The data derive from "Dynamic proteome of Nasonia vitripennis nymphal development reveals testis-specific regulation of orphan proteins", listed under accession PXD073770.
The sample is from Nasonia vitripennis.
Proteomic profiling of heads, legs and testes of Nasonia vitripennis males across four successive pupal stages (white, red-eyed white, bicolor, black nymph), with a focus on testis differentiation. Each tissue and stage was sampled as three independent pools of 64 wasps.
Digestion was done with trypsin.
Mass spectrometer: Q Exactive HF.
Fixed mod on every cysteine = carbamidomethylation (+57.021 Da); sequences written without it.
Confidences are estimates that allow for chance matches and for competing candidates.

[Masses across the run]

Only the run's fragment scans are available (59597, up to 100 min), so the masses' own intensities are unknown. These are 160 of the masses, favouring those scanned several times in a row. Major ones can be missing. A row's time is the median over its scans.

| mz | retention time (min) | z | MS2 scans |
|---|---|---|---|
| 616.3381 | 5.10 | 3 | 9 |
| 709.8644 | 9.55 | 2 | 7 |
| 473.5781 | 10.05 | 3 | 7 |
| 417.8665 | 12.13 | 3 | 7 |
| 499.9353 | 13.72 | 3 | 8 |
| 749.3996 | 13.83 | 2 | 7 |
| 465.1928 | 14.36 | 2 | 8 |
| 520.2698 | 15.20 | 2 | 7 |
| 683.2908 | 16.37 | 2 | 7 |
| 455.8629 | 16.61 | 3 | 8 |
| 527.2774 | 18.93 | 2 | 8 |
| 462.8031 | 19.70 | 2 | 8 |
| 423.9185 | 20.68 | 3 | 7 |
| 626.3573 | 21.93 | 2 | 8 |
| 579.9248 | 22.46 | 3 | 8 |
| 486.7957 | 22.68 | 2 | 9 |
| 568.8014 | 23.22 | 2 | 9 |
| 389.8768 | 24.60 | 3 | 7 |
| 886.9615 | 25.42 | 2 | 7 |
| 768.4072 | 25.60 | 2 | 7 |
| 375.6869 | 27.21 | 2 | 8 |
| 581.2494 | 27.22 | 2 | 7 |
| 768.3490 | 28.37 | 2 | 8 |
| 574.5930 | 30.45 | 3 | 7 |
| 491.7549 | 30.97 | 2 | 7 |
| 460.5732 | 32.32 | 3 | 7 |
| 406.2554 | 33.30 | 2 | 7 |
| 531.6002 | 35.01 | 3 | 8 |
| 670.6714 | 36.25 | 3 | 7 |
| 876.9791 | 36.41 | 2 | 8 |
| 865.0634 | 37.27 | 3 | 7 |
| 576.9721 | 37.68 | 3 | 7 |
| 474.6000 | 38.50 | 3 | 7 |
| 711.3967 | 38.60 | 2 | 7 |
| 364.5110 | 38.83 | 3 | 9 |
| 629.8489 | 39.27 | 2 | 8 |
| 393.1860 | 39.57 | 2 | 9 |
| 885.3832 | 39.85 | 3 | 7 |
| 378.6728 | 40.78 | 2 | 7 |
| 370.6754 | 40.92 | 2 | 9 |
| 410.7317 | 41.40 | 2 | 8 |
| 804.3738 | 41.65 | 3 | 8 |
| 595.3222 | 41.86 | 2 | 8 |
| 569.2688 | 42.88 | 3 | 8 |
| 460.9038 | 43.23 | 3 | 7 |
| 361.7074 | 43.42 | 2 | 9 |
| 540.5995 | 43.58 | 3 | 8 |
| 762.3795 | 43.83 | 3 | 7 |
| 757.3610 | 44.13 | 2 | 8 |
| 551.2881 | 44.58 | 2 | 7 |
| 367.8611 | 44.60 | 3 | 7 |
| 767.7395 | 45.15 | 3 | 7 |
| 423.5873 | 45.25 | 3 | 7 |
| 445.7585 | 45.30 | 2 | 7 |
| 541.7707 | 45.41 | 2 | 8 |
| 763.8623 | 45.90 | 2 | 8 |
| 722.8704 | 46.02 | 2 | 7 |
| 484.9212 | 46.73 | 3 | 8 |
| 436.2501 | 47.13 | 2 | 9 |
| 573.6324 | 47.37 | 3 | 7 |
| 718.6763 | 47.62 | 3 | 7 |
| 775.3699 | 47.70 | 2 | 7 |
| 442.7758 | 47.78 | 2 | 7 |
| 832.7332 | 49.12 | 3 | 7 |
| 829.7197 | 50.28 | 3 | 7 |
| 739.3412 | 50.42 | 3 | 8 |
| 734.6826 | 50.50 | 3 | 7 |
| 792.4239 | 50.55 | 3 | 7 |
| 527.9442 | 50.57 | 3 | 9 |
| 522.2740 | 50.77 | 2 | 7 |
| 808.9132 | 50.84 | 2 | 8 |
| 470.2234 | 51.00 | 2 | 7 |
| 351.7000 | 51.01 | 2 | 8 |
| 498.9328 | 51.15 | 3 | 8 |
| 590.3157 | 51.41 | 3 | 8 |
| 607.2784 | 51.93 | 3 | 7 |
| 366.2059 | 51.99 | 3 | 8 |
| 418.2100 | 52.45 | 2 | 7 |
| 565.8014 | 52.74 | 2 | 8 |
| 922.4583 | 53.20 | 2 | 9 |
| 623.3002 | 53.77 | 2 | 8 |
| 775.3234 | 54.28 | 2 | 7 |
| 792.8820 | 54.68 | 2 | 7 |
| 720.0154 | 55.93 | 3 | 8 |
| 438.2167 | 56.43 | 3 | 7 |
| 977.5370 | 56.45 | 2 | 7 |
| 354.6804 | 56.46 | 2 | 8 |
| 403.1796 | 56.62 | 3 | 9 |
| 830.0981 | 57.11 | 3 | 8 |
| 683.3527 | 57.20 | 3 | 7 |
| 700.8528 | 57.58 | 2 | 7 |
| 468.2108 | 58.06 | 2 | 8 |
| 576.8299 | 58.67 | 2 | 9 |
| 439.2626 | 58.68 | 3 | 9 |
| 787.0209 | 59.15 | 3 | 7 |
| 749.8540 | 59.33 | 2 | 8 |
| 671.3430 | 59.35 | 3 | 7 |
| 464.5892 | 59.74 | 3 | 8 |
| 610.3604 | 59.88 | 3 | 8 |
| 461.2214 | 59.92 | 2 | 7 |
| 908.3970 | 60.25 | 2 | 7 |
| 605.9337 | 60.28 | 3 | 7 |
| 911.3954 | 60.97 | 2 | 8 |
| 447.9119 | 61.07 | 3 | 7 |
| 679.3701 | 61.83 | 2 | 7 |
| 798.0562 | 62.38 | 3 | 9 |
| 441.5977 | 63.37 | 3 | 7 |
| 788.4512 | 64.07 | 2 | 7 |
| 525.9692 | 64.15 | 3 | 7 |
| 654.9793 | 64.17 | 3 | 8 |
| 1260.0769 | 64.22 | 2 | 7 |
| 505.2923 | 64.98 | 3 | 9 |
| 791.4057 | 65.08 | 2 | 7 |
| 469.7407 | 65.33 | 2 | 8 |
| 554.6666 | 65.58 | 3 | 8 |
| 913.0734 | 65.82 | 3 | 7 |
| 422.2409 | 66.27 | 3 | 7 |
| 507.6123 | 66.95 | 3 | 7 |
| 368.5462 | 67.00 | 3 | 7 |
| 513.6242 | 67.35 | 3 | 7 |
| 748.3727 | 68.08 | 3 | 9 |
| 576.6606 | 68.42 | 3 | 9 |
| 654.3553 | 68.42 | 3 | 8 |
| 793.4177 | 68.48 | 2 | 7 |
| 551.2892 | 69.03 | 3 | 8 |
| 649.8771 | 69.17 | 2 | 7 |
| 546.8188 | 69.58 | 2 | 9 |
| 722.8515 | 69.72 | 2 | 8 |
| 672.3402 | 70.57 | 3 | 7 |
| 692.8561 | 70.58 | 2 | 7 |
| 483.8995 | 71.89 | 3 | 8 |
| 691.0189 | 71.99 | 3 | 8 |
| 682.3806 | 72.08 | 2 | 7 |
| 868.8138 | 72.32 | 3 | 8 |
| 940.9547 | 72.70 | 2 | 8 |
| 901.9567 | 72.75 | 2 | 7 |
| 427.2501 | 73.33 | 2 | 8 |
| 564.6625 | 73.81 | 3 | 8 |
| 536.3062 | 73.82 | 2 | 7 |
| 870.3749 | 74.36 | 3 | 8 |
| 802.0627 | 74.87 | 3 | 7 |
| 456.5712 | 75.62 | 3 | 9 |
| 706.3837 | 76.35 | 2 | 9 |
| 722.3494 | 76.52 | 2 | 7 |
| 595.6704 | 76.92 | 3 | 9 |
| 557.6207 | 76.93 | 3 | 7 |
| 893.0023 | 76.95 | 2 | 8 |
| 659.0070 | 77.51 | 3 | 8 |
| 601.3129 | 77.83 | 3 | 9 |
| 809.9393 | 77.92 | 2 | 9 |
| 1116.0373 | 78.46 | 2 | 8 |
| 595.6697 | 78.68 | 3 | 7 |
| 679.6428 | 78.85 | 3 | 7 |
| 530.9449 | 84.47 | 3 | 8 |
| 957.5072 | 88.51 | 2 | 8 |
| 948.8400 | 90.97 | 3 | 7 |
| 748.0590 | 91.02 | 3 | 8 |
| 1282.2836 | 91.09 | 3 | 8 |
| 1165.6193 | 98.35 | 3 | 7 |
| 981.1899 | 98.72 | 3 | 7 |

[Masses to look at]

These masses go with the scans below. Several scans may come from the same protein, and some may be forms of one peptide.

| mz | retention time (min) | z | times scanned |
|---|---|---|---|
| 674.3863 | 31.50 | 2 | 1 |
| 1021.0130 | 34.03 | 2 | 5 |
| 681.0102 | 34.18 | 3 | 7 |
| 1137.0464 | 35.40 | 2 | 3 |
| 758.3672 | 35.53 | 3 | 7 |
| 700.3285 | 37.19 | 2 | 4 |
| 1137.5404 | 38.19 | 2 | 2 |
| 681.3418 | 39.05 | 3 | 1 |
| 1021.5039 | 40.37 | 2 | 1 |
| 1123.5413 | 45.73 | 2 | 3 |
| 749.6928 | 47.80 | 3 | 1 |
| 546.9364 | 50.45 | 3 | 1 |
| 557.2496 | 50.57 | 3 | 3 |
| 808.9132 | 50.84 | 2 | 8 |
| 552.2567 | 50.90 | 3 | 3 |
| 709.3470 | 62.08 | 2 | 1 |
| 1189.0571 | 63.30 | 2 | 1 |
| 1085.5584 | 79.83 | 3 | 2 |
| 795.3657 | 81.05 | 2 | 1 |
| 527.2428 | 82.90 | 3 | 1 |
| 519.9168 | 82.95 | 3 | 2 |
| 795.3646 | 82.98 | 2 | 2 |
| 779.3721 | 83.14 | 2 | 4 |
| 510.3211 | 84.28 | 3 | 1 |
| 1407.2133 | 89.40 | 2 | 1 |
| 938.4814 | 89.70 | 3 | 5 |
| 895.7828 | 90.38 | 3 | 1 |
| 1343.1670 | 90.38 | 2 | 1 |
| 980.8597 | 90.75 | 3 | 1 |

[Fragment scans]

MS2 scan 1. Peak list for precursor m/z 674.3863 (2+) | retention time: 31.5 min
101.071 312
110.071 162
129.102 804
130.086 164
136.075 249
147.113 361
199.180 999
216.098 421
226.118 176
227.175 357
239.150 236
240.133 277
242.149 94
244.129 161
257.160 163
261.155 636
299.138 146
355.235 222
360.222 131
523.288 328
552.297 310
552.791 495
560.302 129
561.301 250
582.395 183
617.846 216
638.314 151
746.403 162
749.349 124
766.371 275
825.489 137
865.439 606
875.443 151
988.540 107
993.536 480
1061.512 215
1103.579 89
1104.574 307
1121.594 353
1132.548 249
Ions assigned: y1 147.113 | y2 261.155 | y3 360.222 | y4 523.288 | y5 638.314 | y6 766.371 | y7 865.439 | y8 993.536 | y9 1121.594 | y9 2+ 561.301 | y10 2+ 617.846 | b2 227.175 | b3 355.235 | b5 582.395 | b7 825.489 | b8 988.540 | y1-H2O 129.102 | y1-NH3 130.086 | y2-NH3 244.129 | y6-NH3 749.349 | y9-H2O 1103.579 | y9-NH3 1104.574 | y9-H2O 2+ 552.297 | y9-NH3 2+ 552.791 | a2 199.180 | int IQ 242.149 | int QK 257.160 | immonium Q 101.071 | immonium Y 136.075
Candidate peptides:
* IIQKVQDYVNK (99%)
Source protein: Uncharacterized protein (A0A7M7G0T6)

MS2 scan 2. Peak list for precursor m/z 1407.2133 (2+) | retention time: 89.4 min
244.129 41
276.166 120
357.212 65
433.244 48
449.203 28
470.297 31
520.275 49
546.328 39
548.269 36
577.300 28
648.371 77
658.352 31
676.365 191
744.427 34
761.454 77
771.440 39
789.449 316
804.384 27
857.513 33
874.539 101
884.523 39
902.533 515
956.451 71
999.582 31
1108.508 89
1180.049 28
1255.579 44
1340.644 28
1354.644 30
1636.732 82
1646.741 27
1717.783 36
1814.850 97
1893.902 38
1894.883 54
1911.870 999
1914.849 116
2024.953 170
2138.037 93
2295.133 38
Ions assigned: y2 276.166 | y8 1108.508 | y9 1255.579 | y10 1354.644 | y12 1646.741 | y13 1717.783 | y14 1814.850 | y15 2+ 956.451 | b2 244.129 | b3 357.212 | b4 520.275 | b5 577.300 | b6 676.365 | b7 789.449 | b8 902.533 | b9 999.582 | b6-H2O 658.352 | b7-H2O 771.440 | b8-H2O 884.523 | a6 648.371 | a7 761.454 | a8 874.539 | int LYGV 433.244 | int DLYG 449.203
Candidate peptides:
* KDLYGVILPPAYEVFPYYFFDTR (99%)
Source protein: Uncharacterized protein (A0A7M7G0T6)

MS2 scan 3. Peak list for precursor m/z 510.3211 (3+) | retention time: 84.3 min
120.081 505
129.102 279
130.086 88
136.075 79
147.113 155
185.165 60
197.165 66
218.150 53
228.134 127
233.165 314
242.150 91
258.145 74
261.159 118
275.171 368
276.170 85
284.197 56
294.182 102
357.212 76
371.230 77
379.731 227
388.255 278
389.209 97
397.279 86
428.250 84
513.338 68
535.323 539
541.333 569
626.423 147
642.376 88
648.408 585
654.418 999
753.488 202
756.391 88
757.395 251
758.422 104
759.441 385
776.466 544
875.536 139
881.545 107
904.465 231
Ions assigned: y1 147.113 | y2 218.150 | y3 275.171 | y4 388.255 | y5 535.323 | y6 648.408 | y7 776.466 | y8 875.536 | b2 258.145 | b3 357.212 | b4 428.250 | b5 541.333 | b6 654.418 | b7 753.488 | b8 881.545 | y1-H2O 129.102 | y1-NH3 130.086 | y4-NH3 371.230 | y7-NH3 759.441 | a5 513.338 | a6 626.423 | int VQ 228.134 | int IF-CO 233.165 | int QI 242.150 | int IF 261.159 | int VAL 284.197 | int VALL 397.279 | immonium F 120.081
Candidate peptides:
* KEVALLVQIFLGAK (99%)
Source protein: Uncharacterized protein (A0A7M7G0T6)

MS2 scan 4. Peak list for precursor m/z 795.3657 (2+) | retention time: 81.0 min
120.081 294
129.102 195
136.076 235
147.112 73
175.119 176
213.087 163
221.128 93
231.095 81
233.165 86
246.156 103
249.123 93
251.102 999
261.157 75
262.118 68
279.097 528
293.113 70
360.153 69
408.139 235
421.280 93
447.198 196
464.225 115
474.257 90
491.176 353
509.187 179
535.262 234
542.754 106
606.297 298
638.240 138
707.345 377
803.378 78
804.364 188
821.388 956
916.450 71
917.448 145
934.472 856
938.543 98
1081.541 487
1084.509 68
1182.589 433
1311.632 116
Ions assigned: y1 175.119 | y2 246.156 | y3 464.225 | y4 535.262 | y5 606.297 | y6 707.345 | y7 821.388 | y8 934.472 | y9 1081.541 | y10 1182.589 | y11 1311.632 | b2 279.097 | b3 408.139 | b4 509.187 | y3-NH3 447.198 | y7-H2O 803.378 | y7-NH3 804.364 | y8-NH3 917.448 | b4-H2O 491.176 | b5-H2O 638.240 | a2 251.102 | int ET-H2O 213.087 | int TF-CO 221.128 | int ET 231.095 | int FL-CO 233.165 | int TF 249.123 | int FL 261.157 | int YE 293.113 | immonium F 120.081 | immonium Y 136.076
Candidate peptides:
* DYETFLNTAAW(+31.99)AR (90%)
Source protein: Uncharacterized protein (A0A7M7G0T6)

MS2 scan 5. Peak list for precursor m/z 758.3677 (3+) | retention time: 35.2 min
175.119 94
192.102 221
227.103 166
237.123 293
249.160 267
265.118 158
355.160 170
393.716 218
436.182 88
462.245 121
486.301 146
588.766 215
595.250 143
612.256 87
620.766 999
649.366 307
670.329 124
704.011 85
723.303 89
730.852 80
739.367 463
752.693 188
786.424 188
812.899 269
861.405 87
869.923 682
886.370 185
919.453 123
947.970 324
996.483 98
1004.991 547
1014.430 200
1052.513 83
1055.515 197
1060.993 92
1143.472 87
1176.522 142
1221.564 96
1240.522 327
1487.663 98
Ions assigned: y1 175.119 | y4 486.301 | y5 649.366 | y6 786.424 | y6 2+ 393.716 | y7 2+ 462.245 | y12 2+ 739.367 | y13 2+ 812.899 | y14 2+ 869.923 | y15 2+ 919.453 | y16 2+ 947.970 | y17 2+ 1004.991 | y17 3+ 670.329 | y18 2+ 1055.515 | y18 3+ 704.011 | b2 265.118 | b4 436.182 | b11 1221.564 | b13 1487.663 | y12-NH3 2+ 730.852 | y14-NH3 2+ 861.405 | y17-NH3 2+ 996.483 | a2 237.123 | prec-NH3 3+ 752.693
Candidate peptides:
* YTNGVNFPGRDEHHYITPR (99%)
Source protein: Uncharacterized protein (A0A7M7G0T6)
Likely also present: YLPEQYQSM(+15.99)ADR, 2+, precursor 758.84. Ions: y5 595.250 | y6 723.303 | y7 886.370 | y8 1014.430 | y9 1143.472 | y10 1240.522

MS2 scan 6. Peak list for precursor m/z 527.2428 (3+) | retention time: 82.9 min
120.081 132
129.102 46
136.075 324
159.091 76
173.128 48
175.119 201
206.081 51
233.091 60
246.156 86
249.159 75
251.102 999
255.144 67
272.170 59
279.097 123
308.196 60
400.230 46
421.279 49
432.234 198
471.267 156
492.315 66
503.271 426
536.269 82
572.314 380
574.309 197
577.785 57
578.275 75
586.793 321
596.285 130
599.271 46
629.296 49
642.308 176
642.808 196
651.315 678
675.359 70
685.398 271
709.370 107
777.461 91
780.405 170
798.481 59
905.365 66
Ions assigned: none
Candidate peptides: no confident match

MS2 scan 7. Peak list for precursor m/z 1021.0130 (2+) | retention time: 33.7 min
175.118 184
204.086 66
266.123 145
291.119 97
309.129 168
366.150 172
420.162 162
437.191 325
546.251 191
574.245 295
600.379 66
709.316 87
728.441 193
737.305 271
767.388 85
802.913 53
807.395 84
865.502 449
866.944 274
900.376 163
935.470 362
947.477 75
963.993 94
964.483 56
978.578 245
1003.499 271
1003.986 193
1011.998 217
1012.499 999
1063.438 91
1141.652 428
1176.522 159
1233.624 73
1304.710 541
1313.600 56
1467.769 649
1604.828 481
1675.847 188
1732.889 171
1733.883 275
Ions assigned: y1 175.118 | y5 600.379 | y6 728.441 | y7 865.502 | y8 978.578 | y9 1141.652 | y10 1304.710 | y11 1467.769 | y12 1604.828 | y12 2+ 802.913 | y13 1675.847 | y14 1732.889 | y14 2+ 866.944 | y15 2+ 935.470 | y16 2+ 963.993 | b3 309.129 | b4 366.150 | b5 437.191 | b6 574.245 | b7 737.305 | b8 900.376 | b9 1063.438 | b10 1176.522 | b11 1313.600 | b3-H2O 291.119 | b5-NH3 420.162 | a6 546.251 | a7 709.316 | prec-H2O 2+ 1011.998 | prec-NH3 2+ 1012.499 | int HQ 266.123 | y14 isotope 1733.883
Candidate peptides:
* NGHGAHYYYIHQQLLAR (99%)
Source protein: Uncharacterized protein (A0A7M7G0T6)

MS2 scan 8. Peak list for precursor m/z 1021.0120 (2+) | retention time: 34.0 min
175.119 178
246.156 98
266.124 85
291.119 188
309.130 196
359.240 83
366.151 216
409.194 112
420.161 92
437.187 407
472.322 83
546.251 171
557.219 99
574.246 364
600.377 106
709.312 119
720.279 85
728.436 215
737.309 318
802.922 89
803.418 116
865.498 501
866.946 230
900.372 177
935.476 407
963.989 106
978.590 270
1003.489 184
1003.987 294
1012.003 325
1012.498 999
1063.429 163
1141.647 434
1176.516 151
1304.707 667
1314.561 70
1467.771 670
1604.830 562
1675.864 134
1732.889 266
The same precursor as scan 7 and at about the same time. Shared peaks include scan 7's y11, y12, y12 2+, y13, y14, y14 2+, y15 2+ and y16 2+.
Ions assigned: y1 175.119 | y2 246.156 | y3 359.240 | y4 472.322 | y5 600.377 | y6 728.436 | y7 865.498 | y8 978.590 | y9 1141.647 | y10 1304.707 | y11 1467.771 | y12 1604.830 | y12 2+ 802.922 | y13 1675.864 | y14 1732.889 | y14 2+ 866.946 | y15 2+ 935.476 | y16 2+ 963.989 | b3 309.130 | b4 366.151 | b5 437.187 | b6 574.246 | b7 737.309 | b8 900.372 | b9 1063.429 | b10 1176.516 | b3-H2O 291.119 | b5-NH3 420.161 | b6-NH3 557.219 | b7-NH3 720.279 | a5 409.194 | a6 546.251 | a7 709.312 | prec-H2O 2+ 1012.003 | prec-NH3 2+ 1012.498 | int HQ 266.124 | y12 2+ isotope 803.418
Candidate peptides:
* NGHGAHYYYIHQQLLAR (99%)
Source protein: Uncharacterized protein (A0A7M7G0T6)

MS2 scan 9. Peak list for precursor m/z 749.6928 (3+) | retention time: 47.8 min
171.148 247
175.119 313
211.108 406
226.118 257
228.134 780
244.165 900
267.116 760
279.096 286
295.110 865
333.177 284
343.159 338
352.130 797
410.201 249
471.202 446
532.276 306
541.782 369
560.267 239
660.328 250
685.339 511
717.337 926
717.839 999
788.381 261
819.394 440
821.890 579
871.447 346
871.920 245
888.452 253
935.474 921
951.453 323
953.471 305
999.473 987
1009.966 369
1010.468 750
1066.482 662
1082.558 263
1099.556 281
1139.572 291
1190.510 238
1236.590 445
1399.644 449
Ions assigned: y3 333.177 | y5 532.276 | y6 660.328 | y7 788.381 | y8 951.453 | y9 1066.482 | y11 1236.590 | y12 1399.644 | y14 2+ 821.890 | y17 2+ 1010.468 | b2 228.134 | b3 343.159 | b2-NH3 211.108
Candidate peptides:
* VQDYVN(+0.98)KYGLDYQQAQGEK (95%)
Source protein: Uncharacterized protein (A0A7M7G0T6)

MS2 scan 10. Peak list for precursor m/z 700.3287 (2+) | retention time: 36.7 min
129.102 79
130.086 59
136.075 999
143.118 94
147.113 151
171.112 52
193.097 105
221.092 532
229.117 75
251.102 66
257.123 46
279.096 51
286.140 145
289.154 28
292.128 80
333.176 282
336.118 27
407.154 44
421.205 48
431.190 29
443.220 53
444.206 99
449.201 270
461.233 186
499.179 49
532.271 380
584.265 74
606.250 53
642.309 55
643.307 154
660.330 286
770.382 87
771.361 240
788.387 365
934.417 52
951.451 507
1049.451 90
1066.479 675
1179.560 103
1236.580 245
Relative to scan 9, this peptide measures about 847.41 Da lighter. Shared peaks include that scan's y3, y5, y6, y7, y8, y9 and y11.
Ions assigned: y1 147.113 | y3 333.176 | y4 461.233 | y5 532.271 | y6 660.330 | y7 788.387 | y8 951.451 | y9 1066.479 | y10 1179.560 | y11 1236.580 | b2 221.092 | b4 449.201 | y1-H2O 129.102 | y1-NH3 130.086 | y4-H2O 443.220 | y4-NH3 444.206 | y6-NH3 643.307 | y7-H2O 770.382 | y7-NH3 771.361 | y8-NH3 934.417 | b4-H2O 431.190 | a2 193.097 | a4 421.205 | int GL-CO 143.118 | int GL 171.112 | int LD 229.117 | int DY-CO 251.102 | int QQ 257.123 | int DY 279.096 | int GLD 286.140 | int YQ 292.128 | int DYQ 407.154 | immonium Y 136.075
Candidate peptides:
* YGLDYQQAQGEK (99%)
Source protein: Uncharacterized protein (A0A7M7G0T6)

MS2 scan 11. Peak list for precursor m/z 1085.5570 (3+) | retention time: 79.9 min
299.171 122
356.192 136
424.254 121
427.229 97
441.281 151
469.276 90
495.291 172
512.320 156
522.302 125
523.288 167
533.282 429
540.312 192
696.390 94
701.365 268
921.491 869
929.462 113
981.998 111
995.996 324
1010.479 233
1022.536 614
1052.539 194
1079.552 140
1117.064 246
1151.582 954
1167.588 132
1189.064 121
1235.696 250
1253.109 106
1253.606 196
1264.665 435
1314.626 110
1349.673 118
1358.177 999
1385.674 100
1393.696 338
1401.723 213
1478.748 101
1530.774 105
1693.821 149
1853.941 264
Ions assigned: y4 533.282 | y7 921.491 | y8 1022.536 | y9 1151.582 | y10 1264.665 | y11 1401.723 | y11 2+ 701.365 | y12 1530.774 | y13 1693.821 | y15 2+ 1010.479 | y18 2+ 1189.064 | y19 2+ 1253.109 | y21 2+ 1358.177 | y22 2+ 1393.696 | y24 2+ 1478.748 | b3 299.171 | b4 356.192 | b5 469.276 | b6 540.312 | b12 1235.696 | b16 1853.941 | b17 2+ 995.996 | b18 2+ 1052.539 | b19 2+ 1117.064 | b20 2+ 1167.588 | b6-H2O 522.302 | b6-NH3 523.288 | b10-H2O 2+ 495.291 | a5 441.281 | a6 512.320 | prec-H2O 3+ 1079.552 | int PIKELD 696.390 | y19 2+ isotope 1253.606
Candidate peptides:
* LGQGLAPIKELDYYYEHIETPYKPNFR (99%)
Source protein: Uncharacterized protein (A0A7M7G0T6)

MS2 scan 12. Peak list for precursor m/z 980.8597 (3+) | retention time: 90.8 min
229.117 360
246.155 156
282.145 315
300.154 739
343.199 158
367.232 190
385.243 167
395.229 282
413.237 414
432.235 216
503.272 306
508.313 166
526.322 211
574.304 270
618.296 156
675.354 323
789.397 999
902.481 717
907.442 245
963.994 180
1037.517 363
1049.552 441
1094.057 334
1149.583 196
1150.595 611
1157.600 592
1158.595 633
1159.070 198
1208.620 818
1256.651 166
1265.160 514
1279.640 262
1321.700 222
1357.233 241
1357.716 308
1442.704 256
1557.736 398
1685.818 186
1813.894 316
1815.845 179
Ions assigned: y2 246.155 | y3 432.235 | y4 503.272 | y5 574.304 | y6 675.354 | y7 789.397 | y8 902.481 | y9 1049.552 | y10 1150.595 | y11 1279.640 | y12 1442.704 | y13 1557.736 | y14 1685.818 | y16 1813.894 | y16 2+ 907.442 | y17 2+ 963.994 | y18 2+ 1037.517 | y19 2+ 1094.057 | b2 229.117 | b3 300.154 | b4 413.237 | b5 526.322 | y20-NH3 2+ 1149.583 | b3-H2O 282.145 | b4-H2O 395.229 | b5-H2O 508.313 | a4 385.243
Candidate peptides:
* EVALLVQIFLGAKDYETFLNTAAWAR isolated at M+1 (65%)
* EVALLVQ(+0.98)IFLGAKDYETFLNTAAWAR (35%)
The extra dalton could be deamidation or an isotope peak.
Source protein: Uncharacterized protein (A0A7M7G0T6)

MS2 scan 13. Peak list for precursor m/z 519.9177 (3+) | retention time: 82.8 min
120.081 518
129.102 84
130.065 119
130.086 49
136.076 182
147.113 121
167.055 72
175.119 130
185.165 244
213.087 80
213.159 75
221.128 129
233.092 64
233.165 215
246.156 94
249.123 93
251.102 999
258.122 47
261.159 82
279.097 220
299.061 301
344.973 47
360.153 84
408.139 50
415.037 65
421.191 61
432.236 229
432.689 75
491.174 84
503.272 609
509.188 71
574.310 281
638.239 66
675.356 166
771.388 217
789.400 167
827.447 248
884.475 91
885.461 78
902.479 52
Compared with scan 4, this peptide measures about 31.99 Da lighter. Recurring here: scan 4's b2, b3, b4, y1 and y2. Shifted by that mass: that scan's y3 to 432.236, y4 to 503.272, y5 to 574.310, y6 to 675.356, y7 to 789.400.
Ions assigned: y1 175.119 | y2 246.156 | y3 432.236 | y4 503.272 | y5 574.310 | y6 675.356 | y7 789.400 | y8 902.479 | b2 279.097 | b3 408.139 | b4 509.188 | y7-H2O 771.388 | y8-H2O 884.475 | y8-NH3 885.461 | b4-H2O 491.174 | a2 251.102 | int TF-CO 221.128 | int FL-CO 233.165 | int TF 249.123 | int AW 258.122 | int FL 261.159 | immonium F 120.081 | immonium Y 136.076
Candidate peptides:
* DYETFLNTAAWAR (99%)
Source protein: Uncharacterized protein (A0A7M7G0T6)

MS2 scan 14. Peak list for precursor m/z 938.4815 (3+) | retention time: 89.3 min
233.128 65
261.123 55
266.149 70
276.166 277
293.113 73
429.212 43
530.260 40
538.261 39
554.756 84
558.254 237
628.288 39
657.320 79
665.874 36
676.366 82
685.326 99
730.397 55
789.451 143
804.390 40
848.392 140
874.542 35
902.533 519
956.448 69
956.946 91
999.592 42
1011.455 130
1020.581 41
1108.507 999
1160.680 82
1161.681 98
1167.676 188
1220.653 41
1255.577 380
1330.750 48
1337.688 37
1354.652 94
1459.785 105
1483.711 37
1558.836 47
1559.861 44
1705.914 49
The same neutral mass as scan 2, in a different charge state and at about the same time. The peaks in common include scan 2's b7, b8, b9, y2, y8, y9, y10 and y15 2+.
Ions assigned: y2 276.166 | y4 538.261 | y5 685.326 | y6 848.392 | y7 1011.455 | y8 1108.507 | y8 2+ 554.756 | y9 1255.577 | y9 2+ 628.288 | y10 1354.652 | y15 2+ 956.448 | b6 676.366 | b7 789.451 | b8 902.533 | b9 999.592 | b11 1167.676 | b12 1330.750 | b12 2+ 665.874 | b13 1459.785 | b13 2+ 730.397 | b14 1558.836 | b15 1705.914 | y4-NH3 2+ 261.123 | a8 874.542 | int PPA 266.149 | int YE 293.113 | int PPAY 429.212 | int PPAYE 558.254 | int PPAYEV 657.320 | y15 2+ isotope 956.946
Candidate peptides:
* KDLYGVILPPAYEVFPYYFFDTR (99%)
Source protein: Uncharacterized protein (A0A7M7G0T6)

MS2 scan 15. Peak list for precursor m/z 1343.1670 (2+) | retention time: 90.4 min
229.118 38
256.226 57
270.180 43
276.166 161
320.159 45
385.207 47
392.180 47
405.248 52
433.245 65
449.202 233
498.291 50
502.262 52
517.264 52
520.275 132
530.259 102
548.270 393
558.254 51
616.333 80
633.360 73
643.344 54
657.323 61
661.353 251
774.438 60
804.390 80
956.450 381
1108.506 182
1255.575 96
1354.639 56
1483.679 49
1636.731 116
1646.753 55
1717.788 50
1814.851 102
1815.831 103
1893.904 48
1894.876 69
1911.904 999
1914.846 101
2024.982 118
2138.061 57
Compared with scan 2, the neutral mass is about 128.09 Da lighter. Shared peaks include scan 2's y2, y8, y9, y10, y12, y13, y14 and y15 2+. Shifted by that mass: scan 2's b3 to 229.118 (b2 here), b4 to 392.180 (b3 here), b5 to 449.202 (b4 here), b6 to 548.270 (b5 here), b7 to 661.353 (b6 here).
Ions assigned: y2 276.166 | y8 1108.506 | y9 1255.575 | y10 1354.639 | y11 1483.679 | y12 1646.753 | y13 1717.788 | y14 1814.851 | y15 1911.904 | y15 2+ 956.450 | y16 2024.982 | y17 2138.061 | b2 229.118 | b3 392.180 | b4 449.202 | b5 548.270 | b6 661.353 | b7 774.438 | y15-NH3 1894.876 | b5-H2O 530.259 | b6-H2O 643.344 | a5 520.275 | a6 633.360 | int GVI 270.180 | int YGV 320.159 | int LYGV 433.245 | int PPAYE 558.254 | int PPAYEV 657.323
Candidate peptides:
* DLYGVILPPAYEVFPYYFFDTR (99%)
Source protein: Uncharacterized protein (A0A7M7G0T6)

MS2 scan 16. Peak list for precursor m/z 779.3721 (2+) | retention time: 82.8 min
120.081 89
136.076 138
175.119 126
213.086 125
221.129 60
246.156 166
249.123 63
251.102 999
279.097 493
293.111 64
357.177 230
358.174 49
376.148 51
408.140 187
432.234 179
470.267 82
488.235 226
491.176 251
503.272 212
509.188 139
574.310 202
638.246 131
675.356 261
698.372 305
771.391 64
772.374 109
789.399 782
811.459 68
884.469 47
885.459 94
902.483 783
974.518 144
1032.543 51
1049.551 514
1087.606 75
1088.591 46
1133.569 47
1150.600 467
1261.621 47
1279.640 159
The same neutral mass as scan 13, at another charge and at about the same time. Shared peaks include scan 13's y1, y2, y3, y4, y5, y6, y7 and y8.
Ions assigned: y1 175.119 | y2 246.156 | y3 432.234 | y4 503.272 | y5 574.310 | y6 675.356 | y7 789.399 | y8 902.483 | y9 1049.551 | y10 1150.600 | y11 1279.640 | b2 279.097 | b3 408.140 | b4 509.188 | y7-H2O 771.391 | y7-NH3 772.374 | y8-H2O 884.469 | y8-NH3 885.459 | y10-NH3 1133.569 | y11-H2O 1261.621 | b4-H2O 491.176 | b5-H2O 638.246 | a2 251.102 | int TF-CO 221.129 | int TF 249.123 | int YE 293.111 | int NTAA 358.174 | immonium F 120.081 | immonium Y 136.076
Candidate peptides:
* DYETFLNTAAWAR (99%)
Source protein: Uncharacterized protein (A0A7M7G0T6)
Likely also present: LDQLIYIPLPDEK, 2+, precursor 778.93. Ions: b3 357.177 | y4 488.235 | y6 698.372 | y7 811.459 | y8 974.518 | y9 1087.606

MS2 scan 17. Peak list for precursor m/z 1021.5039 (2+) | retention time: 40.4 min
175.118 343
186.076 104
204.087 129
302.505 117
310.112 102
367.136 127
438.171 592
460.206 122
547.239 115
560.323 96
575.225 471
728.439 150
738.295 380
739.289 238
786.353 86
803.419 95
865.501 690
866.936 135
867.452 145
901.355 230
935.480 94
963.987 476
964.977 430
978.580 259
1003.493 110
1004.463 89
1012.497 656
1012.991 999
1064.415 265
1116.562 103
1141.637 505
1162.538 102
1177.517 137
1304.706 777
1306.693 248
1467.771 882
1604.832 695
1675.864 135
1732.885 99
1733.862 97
Against scan 7, this peptide measures about 0.98 Da heavier. The peaks in common include that scan's y10, y11, y12, y13, y14, y14 2+, y15 2+ and y16 2+. Moved by the same mass: that scan's b3 to 310.112, b4 to 367.136, b5 to 438.171, b6 to 575.225, b7 to 738.295.
Ions assigned: y1 175.118 | y6 728.439 | y7 865.501 | y8 978.580 | y9 1141.637 | y10 1304.706 | y11 1467.771 | y12 1604.832 | y13 1675.864 | y14 1732.885 | y14 2+ 866.936 | y15 2+ 935.480 | y16 2+ 963.987 | b3 310.112 | b4 367.136 | b5 438.171 | b6 575.225 | b7 738.295 | b8 901.355 | b9 1064.415 | b10 1177.517 | a6 547.239 | prec-H2O 2+ 1012.497 | prec-NH3 2+ 1012.991
Candidate peptides:
* N(+0.98)GHGAHYYYIHQQLLAR (98%)
Source protein: Uncharacterized protein (A0A7M7G0T6)

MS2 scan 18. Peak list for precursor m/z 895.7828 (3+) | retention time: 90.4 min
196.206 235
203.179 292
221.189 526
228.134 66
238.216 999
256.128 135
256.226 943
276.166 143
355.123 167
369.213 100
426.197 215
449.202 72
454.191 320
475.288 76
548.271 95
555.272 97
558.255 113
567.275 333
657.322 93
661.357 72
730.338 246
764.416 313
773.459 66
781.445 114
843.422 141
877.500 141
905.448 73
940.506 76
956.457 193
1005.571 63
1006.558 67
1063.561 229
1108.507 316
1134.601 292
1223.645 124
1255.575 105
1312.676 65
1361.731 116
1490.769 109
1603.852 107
The same neutral mass as scan 15, at another charge and at about the same time. Recurring here: scan 15's b4, b5, b6, y2, y8, y9 and y15 2+.
Ions assigned: y2 276.166 | y8 1108.507 | y9 1255.575 | y15 2+ 956.457 | b4 449.202 | b5 548.271 | b6 661.357
Candidate peptides:
* DLYGVILPPAYEVFPYYFFDTR (90%)
Source protein: Uncharacterized protein (A0A7M7G0T6)

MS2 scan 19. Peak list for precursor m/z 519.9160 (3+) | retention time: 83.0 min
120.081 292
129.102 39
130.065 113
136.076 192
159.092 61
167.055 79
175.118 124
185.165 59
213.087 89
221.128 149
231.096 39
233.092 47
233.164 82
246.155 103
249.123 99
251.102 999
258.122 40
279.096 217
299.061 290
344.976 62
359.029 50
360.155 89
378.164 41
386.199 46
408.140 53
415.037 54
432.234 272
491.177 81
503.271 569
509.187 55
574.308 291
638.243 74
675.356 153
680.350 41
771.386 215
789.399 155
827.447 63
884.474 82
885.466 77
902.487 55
The same neutral mass as scan 16, in a different charge state and at about the same time. Recurring here: scan 16's y1, y2, y3, y4, y5, y6, y7 and y8.
Ions assigned: y1 175.118 | y2 246.155 | y3 432.234 | y4 503.271 | y5 574.308 | y6 675.356 | y7 789.399 | y8 902.487 | b2 279.096 | b3 408.140 | b4 509.187 | y7-H2O 771.386 | y7-H2O 2+ 386.199 | y8-H2O 884.474 | b4-H2O 491.177 | b5-H2O 638.243 | a2 251.102 | int ET-H2O 213.087 | int TF-CO 221.128 | int ET 231.096 | int TF 249.123 | int AW 258.122 | int ETF-H2O 360.155 | int ETF 378.164 | immonium F 120.081 | immonium Y 136.076 | immonium W 159.092
Candidate peptides:
* DYETFLNTAAWAR (99%)
Source protein: Uncharacterized protein (A0A7M7G0T6)

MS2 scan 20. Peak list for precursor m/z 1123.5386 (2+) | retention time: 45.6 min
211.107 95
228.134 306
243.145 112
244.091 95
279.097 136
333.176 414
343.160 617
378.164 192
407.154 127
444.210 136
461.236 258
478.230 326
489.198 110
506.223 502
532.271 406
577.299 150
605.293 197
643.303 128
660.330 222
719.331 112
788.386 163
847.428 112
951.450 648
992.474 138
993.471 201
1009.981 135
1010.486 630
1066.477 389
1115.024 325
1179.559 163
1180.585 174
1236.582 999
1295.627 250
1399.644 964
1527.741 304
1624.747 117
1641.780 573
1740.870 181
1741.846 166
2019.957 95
Compared with scan 9, the neutral mass is about 0.99 Da lighter. The peaks in common include scan 9's y3, y5, y6, y7, y8, y9, y11 and y12. Moved by the same mass, divided by the ion's charge: that scan's y17 2+ to 1009.981.
Ions assigned: y3 333.176 | y4 461.236 | y5 532.271 | y6 660.330 | y7 788.386 | y8 951.450 | y9 1066.477 | y10 1179.559 | y11 1236.582 | y12 1399.644 | y13 1527.741 | y14 1641.780 | y17 2+ 1009.981 | b2 228.134 | b3 343.160 | b4 506.223 | b5 605.293 | b6 719.331 | b7 847.428 | b8 1010.486 | b11 1295.627 | y4-NH3 444.210 | y6-NH3 643.303 | y14-NH3 1624.747 | b2-NH3 211.107 | b4-NH3 489.198 | b8-H2O 992.474 | b8-NH3 993.471 | a4 478.230 | a5 577.299 | prec-NH3 2+ 1115.024 | int NK 243.145 | int QD 244.091 | int DY 279.097 | int DYV 378.164 | int QDY 407.154
Candidate peptides:
* VQDYVNKYGLDYQQAQGEK (99%)
Source protein: Uncharacterized protein (A0A7M7G0T6)

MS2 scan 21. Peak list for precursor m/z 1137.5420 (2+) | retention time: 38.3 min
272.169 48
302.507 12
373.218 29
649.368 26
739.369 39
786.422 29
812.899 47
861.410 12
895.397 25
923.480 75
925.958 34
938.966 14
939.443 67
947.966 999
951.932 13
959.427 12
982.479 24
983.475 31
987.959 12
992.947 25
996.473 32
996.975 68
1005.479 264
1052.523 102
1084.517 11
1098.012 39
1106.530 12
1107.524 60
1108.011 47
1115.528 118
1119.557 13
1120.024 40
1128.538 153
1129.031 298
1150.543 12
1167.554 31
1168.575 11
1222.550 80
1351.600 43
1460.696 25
Relative to scan 5, the neutral mass is about 0.99 Da heavier. The peaks in common include that scan's y5, y6, y12 2+, y13 2+ and y16 2+. Shifted by that mass, divided by the ion's charge: scan 5's b11 to 1222.550, y17 2+ to 1005.479.
Ions assigned: y2 272.169 | y3 373.218 | y5 649.368 | y6 786.422 | y7 923.480 | y8 1052.523 | y9 1167.554 | y12 2+ 739.369 | y13 2+ 812.899 | y16 2+ 947.966 | y17 2+ 1005.479 | b10 1107.524 | b11 1222.550 | b12 1351.600 | y9-NH3 1150.543 | y12-NH3 1460.696 | y14-NH3 2+ 861.410 | y16-H2O 2+ 938.966 | y16-NH3 2+ 939.443 | y17-H2O 2+ 996.473 | y17-NH3 2+ 996.975 | b17-H2O 2+ 992.947 | prec-H2O 2+ 1128.538 | prec-NH3 2+ 1129.031
Candidate peptides:
* YTN(+0.98)GVNFPGRDEHHYITPR (95%)
Source protein: Uncharacterized protein (A0A7M7G0T6)

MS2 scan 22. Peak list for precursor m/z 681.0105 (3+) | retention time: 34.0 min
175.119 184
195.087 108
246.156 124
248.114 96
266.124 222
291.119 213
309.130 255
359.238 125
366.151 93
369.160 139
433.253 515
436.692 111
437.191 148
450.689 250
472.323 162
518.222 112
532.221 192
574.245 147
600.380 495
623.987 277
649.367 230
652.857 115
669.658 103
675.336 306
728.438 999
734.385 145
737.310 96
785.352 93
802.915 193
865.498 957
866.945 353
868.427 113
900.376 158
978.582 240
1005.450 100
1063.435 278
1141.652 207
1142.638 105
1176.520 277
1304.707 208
The same neutral mass as scan 8, in a different charge state and at about the same time. Recurring here: that scan's y5, y6, y7, y8, y9, y10, y12 2+ and y14 2+.
Ions assigned: y1 175.119 | y2 246.156 | y3 359.238 | y4 472.323 | y5 600.380 | y6 728.438 | y7 865.498 | y7 2+ 433.253 | y8 978.582 | y9 1141.652 | y10 1304.707 | y10 2+ 652.857 | y11 2+ 734.385 | y12 2+ 802.915 | y14 2+ 866.945 | y15 3+ 623.987 | b3 309.130 | b4 366.151 | b5 437.191 | b6 574.245 | b7 737.310 | b7 2+ 369.160 | b8 900.376 | b8 2+ 450.689 | b9 1063.435 | b9 2+ 532.221 | b10 1176.520 | b13 2+ 785.352 | b3-H2O 291.119 | prec-NH3 3+ 675.336 | int GH 195.087 | int HQ 266.124
Candidate peptides:
* NGHGAHYYYIHQQLLAR (99%)
Source protein: Uncharacterized protein (A0A7M7G0T6)

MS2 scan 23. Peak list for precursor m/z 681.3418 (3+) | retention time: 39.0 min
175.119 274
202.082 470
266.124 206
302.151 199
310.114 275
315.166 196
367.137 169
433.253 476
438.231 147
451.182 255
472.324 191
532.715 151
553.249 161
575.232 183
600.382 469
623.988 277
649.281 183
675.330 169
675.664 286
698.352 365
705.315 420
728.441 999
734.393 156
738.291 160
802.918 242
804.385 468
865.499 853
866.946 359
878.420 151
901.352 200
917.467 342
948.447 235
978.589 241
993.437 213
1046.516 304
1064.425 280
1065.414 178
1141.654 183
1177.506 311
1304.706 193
Same neutral mass as scan 17, in a different charge state. Shared peaks include scan 17's b10, y1, y6, y7, y8, y9, y10 and y14 2+.
Ions assigned: y1 175.119 | y4 472.324 | y5 600.382 | y6 728.441 | y7 865.499 | y7 2+ 433.253 | y8 978.589 | y9 1141.654 | y10 1304.706 | y11 2+ 734.393 | y12 2+ 802.918 | y14 2+ 866.946 | y15 3+ 623.988 | b3 310.114 | b4 367.137 | b6 575.232 | b7 738.291 | b8 901.352 | b8 2+ 451.182 | b9 1064.425 | b9 2+ 532.715 | b10 1177.506 | prec-H2O 3+ 675.330 | prec-NH3 3+ 675.664 | int HQ 266.124
Candidate peptides:
* N(+0.98)GHGAHYYYIHQQLLAR (95%)
Source protein: Uncharacterized protein (A0A7M7G0T6)

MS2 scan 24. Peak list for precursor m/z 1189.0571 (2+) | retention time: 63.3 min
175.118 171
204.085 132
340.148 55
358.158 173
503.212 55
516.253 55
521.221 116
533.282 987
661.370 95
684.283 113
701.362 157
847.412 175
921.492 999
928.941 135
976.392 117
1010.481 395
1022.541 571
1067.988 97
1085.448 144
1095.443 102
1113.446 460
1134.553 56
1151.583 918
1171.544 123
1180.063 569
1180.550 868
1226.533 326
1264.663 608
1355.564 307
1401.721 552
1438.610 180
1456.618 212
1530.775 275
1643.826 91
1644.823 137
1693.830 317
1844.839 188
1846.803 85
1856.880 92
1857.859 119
Relative to scan 11, the neutral mass is about 877.55 Da lighter. Recurring here: that scan's y8, y9, y10, y11, y11 2+, y12, y13 and y15 2+. Shifted by that mass: that scan's b16 to 976.392 (b7 here).
Ions assigned: y1 175.118 | y4 533.282 | y5 661.370 | y7 921.492 | y8 1022.541 | y9 1151.583 | y10 1264.663 | y11 1401.721 | y11 2+ 701.362 | y12 1530.775 | y13 1693.830 | y13 2+ 847.412 | y14 1856.880 | y14 2+ 928.941 | y15 2+ 1010.481 | y16 2+ 1067.988 | b3 358.158 | b4 521.221 | b5 684.283 | b7 976.392 | b8 1113.446 | b9 1226.533 | b10 1355.564 | b11 1456.618 | b14 1844.839 | y4-NH3 516.253 | y9-NH3 1134.553 | b3-H2O 340.148 | b4-H2O 503.212 | b8-H2O 1095.443 | b11-H2O 1438.610 | a8 1085.448 | prec-H2O 2+ 1180.063 | prec-NH3 2+ 1180.550
Candidate peptides:
* ELDYYYEHIETPYKPNFR (99%)
Source protein: Uncharacterized protein (A0A7M7G0T6)

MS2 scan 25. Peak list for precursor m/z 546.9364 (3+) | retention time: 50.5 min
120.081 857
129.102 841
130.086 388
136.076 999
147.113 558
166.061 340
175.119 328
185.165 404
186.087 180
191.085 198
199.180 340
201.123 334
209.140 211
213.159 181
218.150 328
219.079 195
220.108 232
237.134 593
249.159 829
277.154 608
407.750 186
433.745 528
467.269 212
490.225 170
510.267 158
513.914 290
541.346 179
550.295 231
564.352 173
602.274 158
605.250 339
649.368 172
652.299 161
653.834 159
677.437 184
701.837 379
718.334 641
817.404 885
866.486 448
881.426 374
Ions assigned: y1 147.113 | y2 218.150 | y5 550.295 | y6 649.368 | y11 2+ 652.299 | y12 2+ 701.837 | y13 3+ 513.914 | b2 237.134 | b10 2+ 602.274 | y1-H2O 129.102 | y1-NH3 130.086 | y2-NH3 201.123 | a2 209.140 | immonium F 120.081
Candidate peptides:
* VHVNQDQFVNAFAK with a sodium ion in place of a proton (+21.982 Da) (unlocalised) (90%)
Source protein: Uncharacterized protein (A0A7M7G0T6)

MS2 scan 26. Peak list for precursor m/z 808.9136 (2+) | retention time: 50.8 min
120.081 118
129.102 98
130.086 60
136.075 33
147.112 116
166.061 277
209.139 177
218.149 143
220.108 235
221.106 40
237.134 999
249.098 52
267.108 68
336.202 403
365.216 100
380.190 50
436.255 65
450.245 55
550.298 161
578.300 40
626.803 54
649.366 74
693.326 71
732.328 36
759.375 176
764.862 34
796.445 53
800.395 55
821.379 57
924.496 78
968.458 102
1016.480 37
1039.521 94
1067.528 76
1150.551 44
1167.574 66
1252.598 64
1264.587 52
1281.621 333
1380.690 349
Against scan 25, this peptide measures about 21.97 Da lighter. Recurring here: scan 25's b2, y1, y2, y5 and y6.
Ions assigned: y1 147.112 | y2 218.149 | y3 365.216 | y4 436.255 | y5 550.298 | y6 649.366 | y8 924.496 | y9 1039.521 | y10 1167.574 | y11 1281.621 | y12 1380.690 | y13 2+ 759.375 | b2 237.134 | b3 336.202 | b4 450.245 | b5 578.300 | b6 693.326 | b7 821.379 | b8 968.458 | b9 1067.528 | b11 1252.598 | b11 2+ 626.803 | y1-H2O 129.102 | y1-NH3 130.086 | y10-NH3 1150.551 | y11-NH3 1264.587 | a2 209.139 | prec-NH3 2+ 800.395 | immonium F 120.081
Candidate peptides:
* VHVNQDQFVNAFAK (99%)
Source protein: Uncharacterized protein (A0A7M7G0T6)

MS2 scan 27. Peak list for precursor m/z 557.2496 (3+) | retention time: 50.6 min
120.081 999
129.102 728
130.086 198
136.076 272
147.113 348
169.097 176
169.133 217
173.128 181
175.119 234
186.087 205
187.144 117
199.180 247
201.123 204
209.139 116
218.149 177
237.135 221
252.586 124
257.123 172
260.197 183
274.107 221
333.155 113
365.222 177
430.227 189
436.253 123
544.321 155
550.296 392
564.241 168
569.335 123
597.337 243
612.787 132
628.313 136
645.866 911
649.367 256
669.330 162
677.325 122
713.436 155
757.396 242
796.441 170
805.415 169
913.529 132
Against scan 26, the neutral mass is about 52.91 Da heavier. Recurring here: that scan's b2, y1, y2, y3, y4, y5 and y6.
Ions assigned: y1 147.113 | y2 218.149 | y3 365.222 | y4 436.253 | y5 550.296 | y6 649.367 | y7 796.441 | b2 237.135 | y1-H2O 129.102 | y1-NH3 130.086 | y2-NH3 201.123 | a2 209.139 | int NAF 333.155 | immonium F 120.081
Candidate peptides:
* VHVNQDQFVNAFAK, carrying an iron(III) ion in place of three protons (+52.911 Da) at an undetermined site (90%)
Source protein: Uncharacterized protein (A0A7M7G0T6)

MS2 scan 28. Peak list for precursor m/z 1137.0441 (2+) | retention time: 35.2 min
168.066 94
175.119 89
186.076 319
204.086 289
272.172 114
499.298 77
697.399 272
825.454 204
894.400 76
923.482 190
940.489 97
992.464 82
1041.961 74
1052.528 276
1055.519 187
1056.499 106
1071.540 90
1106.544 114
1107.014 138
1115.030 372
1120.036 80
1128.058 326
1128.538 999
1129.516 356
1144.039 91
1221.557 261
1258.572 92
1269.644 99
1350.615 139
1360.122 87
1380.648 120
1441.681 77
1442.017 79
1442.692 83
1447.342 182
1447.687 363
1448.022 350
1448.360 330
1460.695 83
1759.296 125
The same neutral mass as scan 5, at another charge and at about the same time. Shared peaks include scan 5's b11, y1 and y18 2+.
Ions assigned: y1 175.119 | y2 272.172 | y7 923.482 | y8 1052.528 | y18 2+ 1055.519 | b10 1106.544 | b11 1221.557 | b12 1350.615 | b15 2+ 894.400 | y12-NH3 1460.695 | b17-H2O 2+ 992.464 | prec-H2O 2+ 1128.058 | prec-NH3 2+ 1128.538
Candidate peptides:
* YTNGVNFPGRDEHHYITPR (90%)
Source protein: Uncharacterized protein (A0A7M7G0T6)

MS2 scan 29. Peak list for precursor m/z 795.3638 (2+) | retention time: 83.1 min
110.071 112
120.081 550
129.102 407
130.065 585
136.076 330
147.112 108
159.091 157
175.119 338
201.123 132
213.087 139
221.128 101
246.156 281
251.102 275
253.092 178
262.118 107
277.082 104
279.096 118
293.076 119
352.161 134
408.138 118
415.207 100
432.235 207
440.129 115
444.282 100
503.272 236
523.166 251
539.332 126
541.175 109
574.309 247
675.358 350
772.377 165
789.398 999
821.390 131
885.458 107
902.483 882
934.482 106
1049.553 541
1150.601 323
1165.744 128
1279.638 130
Ions assigned: none
Candidate peptides: no peptide assigned

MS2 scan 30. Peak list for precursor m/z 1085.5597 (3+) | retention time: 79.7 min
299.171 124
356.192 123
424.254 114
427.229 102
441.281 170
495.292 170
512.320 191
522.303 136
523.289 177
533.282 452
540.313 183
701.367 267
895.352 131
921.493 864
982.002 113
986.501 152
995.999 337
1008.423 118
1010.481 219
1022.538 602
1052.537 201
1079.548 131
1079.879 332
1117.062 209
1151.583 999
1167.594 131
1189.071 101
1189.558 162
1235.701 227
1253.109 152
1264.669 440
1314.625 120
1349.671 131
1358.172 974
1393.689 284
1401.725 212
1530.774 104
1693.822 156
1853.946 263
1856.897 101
Same precursor as scan 11 and at about the same time. The peaks in common include scan 11's y11 2+, y12, y13, y15 2+, y18 2+, y19 2+, y21 2+ and y22 2+.
Ions assigned: y4 533.282 | y7 921.493 | y8 1022.538 | y9 1151.583 | y10 1264.669 | y11 1401.725 | y11 2+ 701.367 | y12 1530.774 | y13 1693.822 | y14 1856.897 | y15 2+ 1010.481 | y18 2+ 1189.071 | y19 2+ 1253.109 | y21 2+ 1358.172 | y22 2+ 1393.689 | b3 299.171 | b4 356.192 | b6 540.313 | b12 1235.701 | b16 1853.946 | b17 2+ 995.999 | b18 2+ 1052.537 | b19 2+ 1117.062 | b20 2+ 1167.594 | y21-NH3 2+ 1349.671 | b6-H2O 522.303 | b6-NH3 523.289 | b10-H2O 2+ 495.292 | a6 512.320 | prec-H2O 3+ 1079.548 | prec-NH3 3+ 1079.879
Candidate peptides:
* LGQGLAPIKELDYYYEHIETPYKPNFR (99%)
Source protein: Uncharacterized protein (A0A7M7G0T6)

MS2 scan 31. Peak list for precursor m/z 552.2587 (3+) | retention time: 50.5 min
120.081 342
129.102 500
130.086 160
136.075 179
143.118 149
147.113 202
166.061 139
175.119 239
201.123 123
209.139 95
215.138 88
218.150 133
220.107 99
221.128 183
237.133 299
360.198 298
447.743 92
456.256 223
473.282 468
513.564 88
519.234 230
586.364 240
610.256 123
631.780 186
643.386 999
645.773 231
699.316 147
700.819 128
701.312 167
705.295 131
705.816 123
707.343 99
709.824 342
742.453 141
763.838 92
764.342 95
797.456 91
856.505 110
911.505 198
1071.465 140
Ions assigned: y1 147.113 | y2 218.150 | y12 2+ 709.824 | y13 3+ 519.234 | b2 237.133 | b10 2+ 610.256 | b11 2+ 645.773 | y1-H2O 129.102 | y1-NH3 130.086 | y2-NH3 201.123 | y12-H2O 2+ 700.819 | y12-NH3 2+ 701.312 | a2 209.139 | immonium F 120.081
Candidate peptides:
* VHVNQDQFVNAFAK with a calcium ion in place of two protons (+37.947 Da); the site is not settled (40%)
Source protein: Uncharacterized protein (A0A7M7G0T6), if the peptide is right

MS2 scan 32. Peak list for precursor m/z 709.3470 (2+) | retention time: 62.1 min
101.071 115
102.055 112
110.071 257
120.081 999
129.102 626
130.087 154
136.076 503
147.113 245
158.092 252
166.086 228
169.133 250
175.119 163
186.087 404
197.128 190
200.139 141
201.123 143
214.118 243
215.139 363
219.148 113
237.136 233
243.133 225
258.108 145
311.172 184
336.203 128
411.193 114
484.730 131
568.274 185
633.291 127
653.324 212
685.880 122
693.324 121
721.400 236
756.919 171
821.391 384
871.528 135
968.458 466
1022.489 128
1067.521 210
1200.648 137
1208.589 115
Relative to scan 26, this peptide measures about 199.13 Da lighter. Recurring here: that scan's b2, b3, b6, b7, b8 and b9. Moved by the same mass: scan 26's y3 to 166.086 (y1 here).
Ions assigned: y1 166.086 | b2 237.136 | b3 336.203 | b6 693.324 | b7 821.391 | b7 2+ 411.193 | b8 968.458 | b8 2+ 484.730 | b9 1067.521 | immonium Q 101.071 | immonium H 110.071 | immonium F 120.081
Candidate peptides:
* VHVNQDQFVNAF (80%)
* VHVQNDQFVNAF (15%)
The peaks leave doubt about the order of one residue pair.
Source protein: Uncharacterized protein (A0A7M7G0T6), if the peptide is right

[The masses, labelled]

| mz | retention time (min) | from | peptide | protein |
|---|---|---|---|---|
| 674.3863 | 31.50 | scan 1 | IIQKVQDYVNK | Uncharacterized protein (A0A7M7G0T6) |
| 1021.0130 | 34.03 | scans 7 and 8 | NGHGAHYYYIHQQLLAR | Uncharacterized protein (A0A7M7G0T6) |
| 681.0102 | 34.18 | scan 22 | NGHGAHYYYIHQQLLAR | Uncharacterized protein (A0A7M7G0T6) |
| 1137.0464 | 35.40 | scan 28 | YTNGVNFPGRDEHHYITPR | Uncharacterized protein (A0A7M7G0T6) |
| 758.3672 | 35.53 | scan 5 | YTNGVNFPGRDEHHYITPR | Uncharacterized protein (A0A7M7G0T6) |
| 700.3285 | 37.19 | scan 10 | YGLDYQQAQGEK | Uncharacterized protein (A0A7M7G0T6) |
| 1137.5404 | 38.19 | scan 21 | YTN(+0.98)GVNFPGRDEHHYITPR | Uncharacterized protein (A0A7M7G0T6) |
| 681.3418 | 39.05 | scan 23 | N(+0.98)GHGAHYYYIHQQLLAR | Uncharacterized protein (A0A7M7G0T6) |
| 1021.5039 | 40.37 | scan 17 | N(+0.98)GHGAHYYYIHQQLLAR | Uncharacterized protein (A0A7M7G0T6) |
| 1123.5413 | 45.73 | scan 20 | VQDYVNKYGLDYQQAQGEK | Uncharacterized protein (A0A7M7G0T6) |
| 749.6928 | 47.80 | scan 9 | VQDYVN(+0.98)KYGLDYQQAQGEK | Uncharacterized protein (A0A7M7G0T6) |
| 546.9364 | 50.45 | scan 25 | VHVNQDQFVNAFAK, carrying a sodium ion in place of a proton (+21.982 Da) at an undetermined site | Uncharacterized protein (A0A7M7G0T6) |
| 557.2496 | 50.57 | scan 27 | VHVNQDQFVNAFAK with an iron(III) ion in place of three protons (+52.911 Da); the site is not settled | Uncharacterized protein (A0A7M7G0T6) |
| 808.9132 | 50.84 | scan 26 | VHVNQDQFVNAFAK | Uncharacterized protein (A0A7M7G0T6) |
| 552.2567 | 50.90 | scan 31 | VHVNQDQFVNAFAK with a calcium ion in place of two protons (+37.947 Da); the site is not settled (only a guess) | Uncharacterized protein (A0A7M7G0T6), if the peptide is right |
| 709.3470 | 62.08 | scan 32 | VHVNQDQFVNAF (uncertain) | Uncharacterized protein (A0A7M7G0T6), if the peptide is right |
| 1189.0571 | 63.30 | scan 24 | ELDYYYEHIETPYKPNFR | Uncharacterized protein (A0A7M7G0T6) |
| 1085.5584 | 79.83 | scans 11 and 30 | LGQGLAPIKELDYYYEHIETPYKPNFR | Uncharacterized protein (A0A7M7G0T6) |
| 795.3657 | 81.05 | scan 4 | DYETFLNTAAW(+31.99)AR | Uncharacterized protein (A0A7M7G0T6) |
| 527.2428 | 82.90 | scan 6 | not assigned | - |
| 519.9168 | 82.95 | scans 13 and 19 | DYETFLNTAAWAR | Uncharacterized protein (A0A7M7G0T6) |
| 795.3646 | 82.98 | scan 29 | not assigned | - |
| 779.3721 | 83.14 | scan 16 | DYETFLNTAAWAR | Uncharacterized protein (A0A7M7G0T6) |
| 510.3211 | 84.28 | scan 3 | KEVALLVQIFLGAK | Uncharacterized protein (A0A7M7G0T6) |
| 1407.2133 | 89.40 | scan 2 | KDLYGVILPPAYEVFPYYFFDTR | Uncharacterized protein (A0A7M7G0T6) |
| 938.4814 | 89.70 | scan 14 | KDLYGVILPPAYEVFPYYFFDTR | Uncharacterized protein (A0A7M7G0T6) |
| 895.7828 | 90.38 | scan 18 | DLYGVILPPAYEVFPYYFFDTR | Uncharacterized protein (A0A7M7G0T6) |
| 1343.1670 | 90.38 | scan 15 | DLYGVILPPAYEVFPYYFFDTR | Uncharacterized protein (A0A7M7G0T6) |
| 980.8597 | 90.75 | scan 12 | EVALLVQIFLGAKDYETFLNTAAWAR isolated at M+1 (uncertain) | Uncharacterized protein (A0A7M7G0T6) |

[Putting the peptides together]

- Scans 1, 2, 3, 4, 5, 7, 8, 9, 10, 11, 12, 13, 14, 15, 16, 17, 18, 19, 20, 21, 22, 23, 24, 25, 26, 27, 28 and 30: 13 peptides of Uncharacterized protein (A0A7M7G0T6). These scans cover residues 108-148, 154-199, 260-276 and 282-327 of its 877 residues. Scans 31 and 32 may belong here too.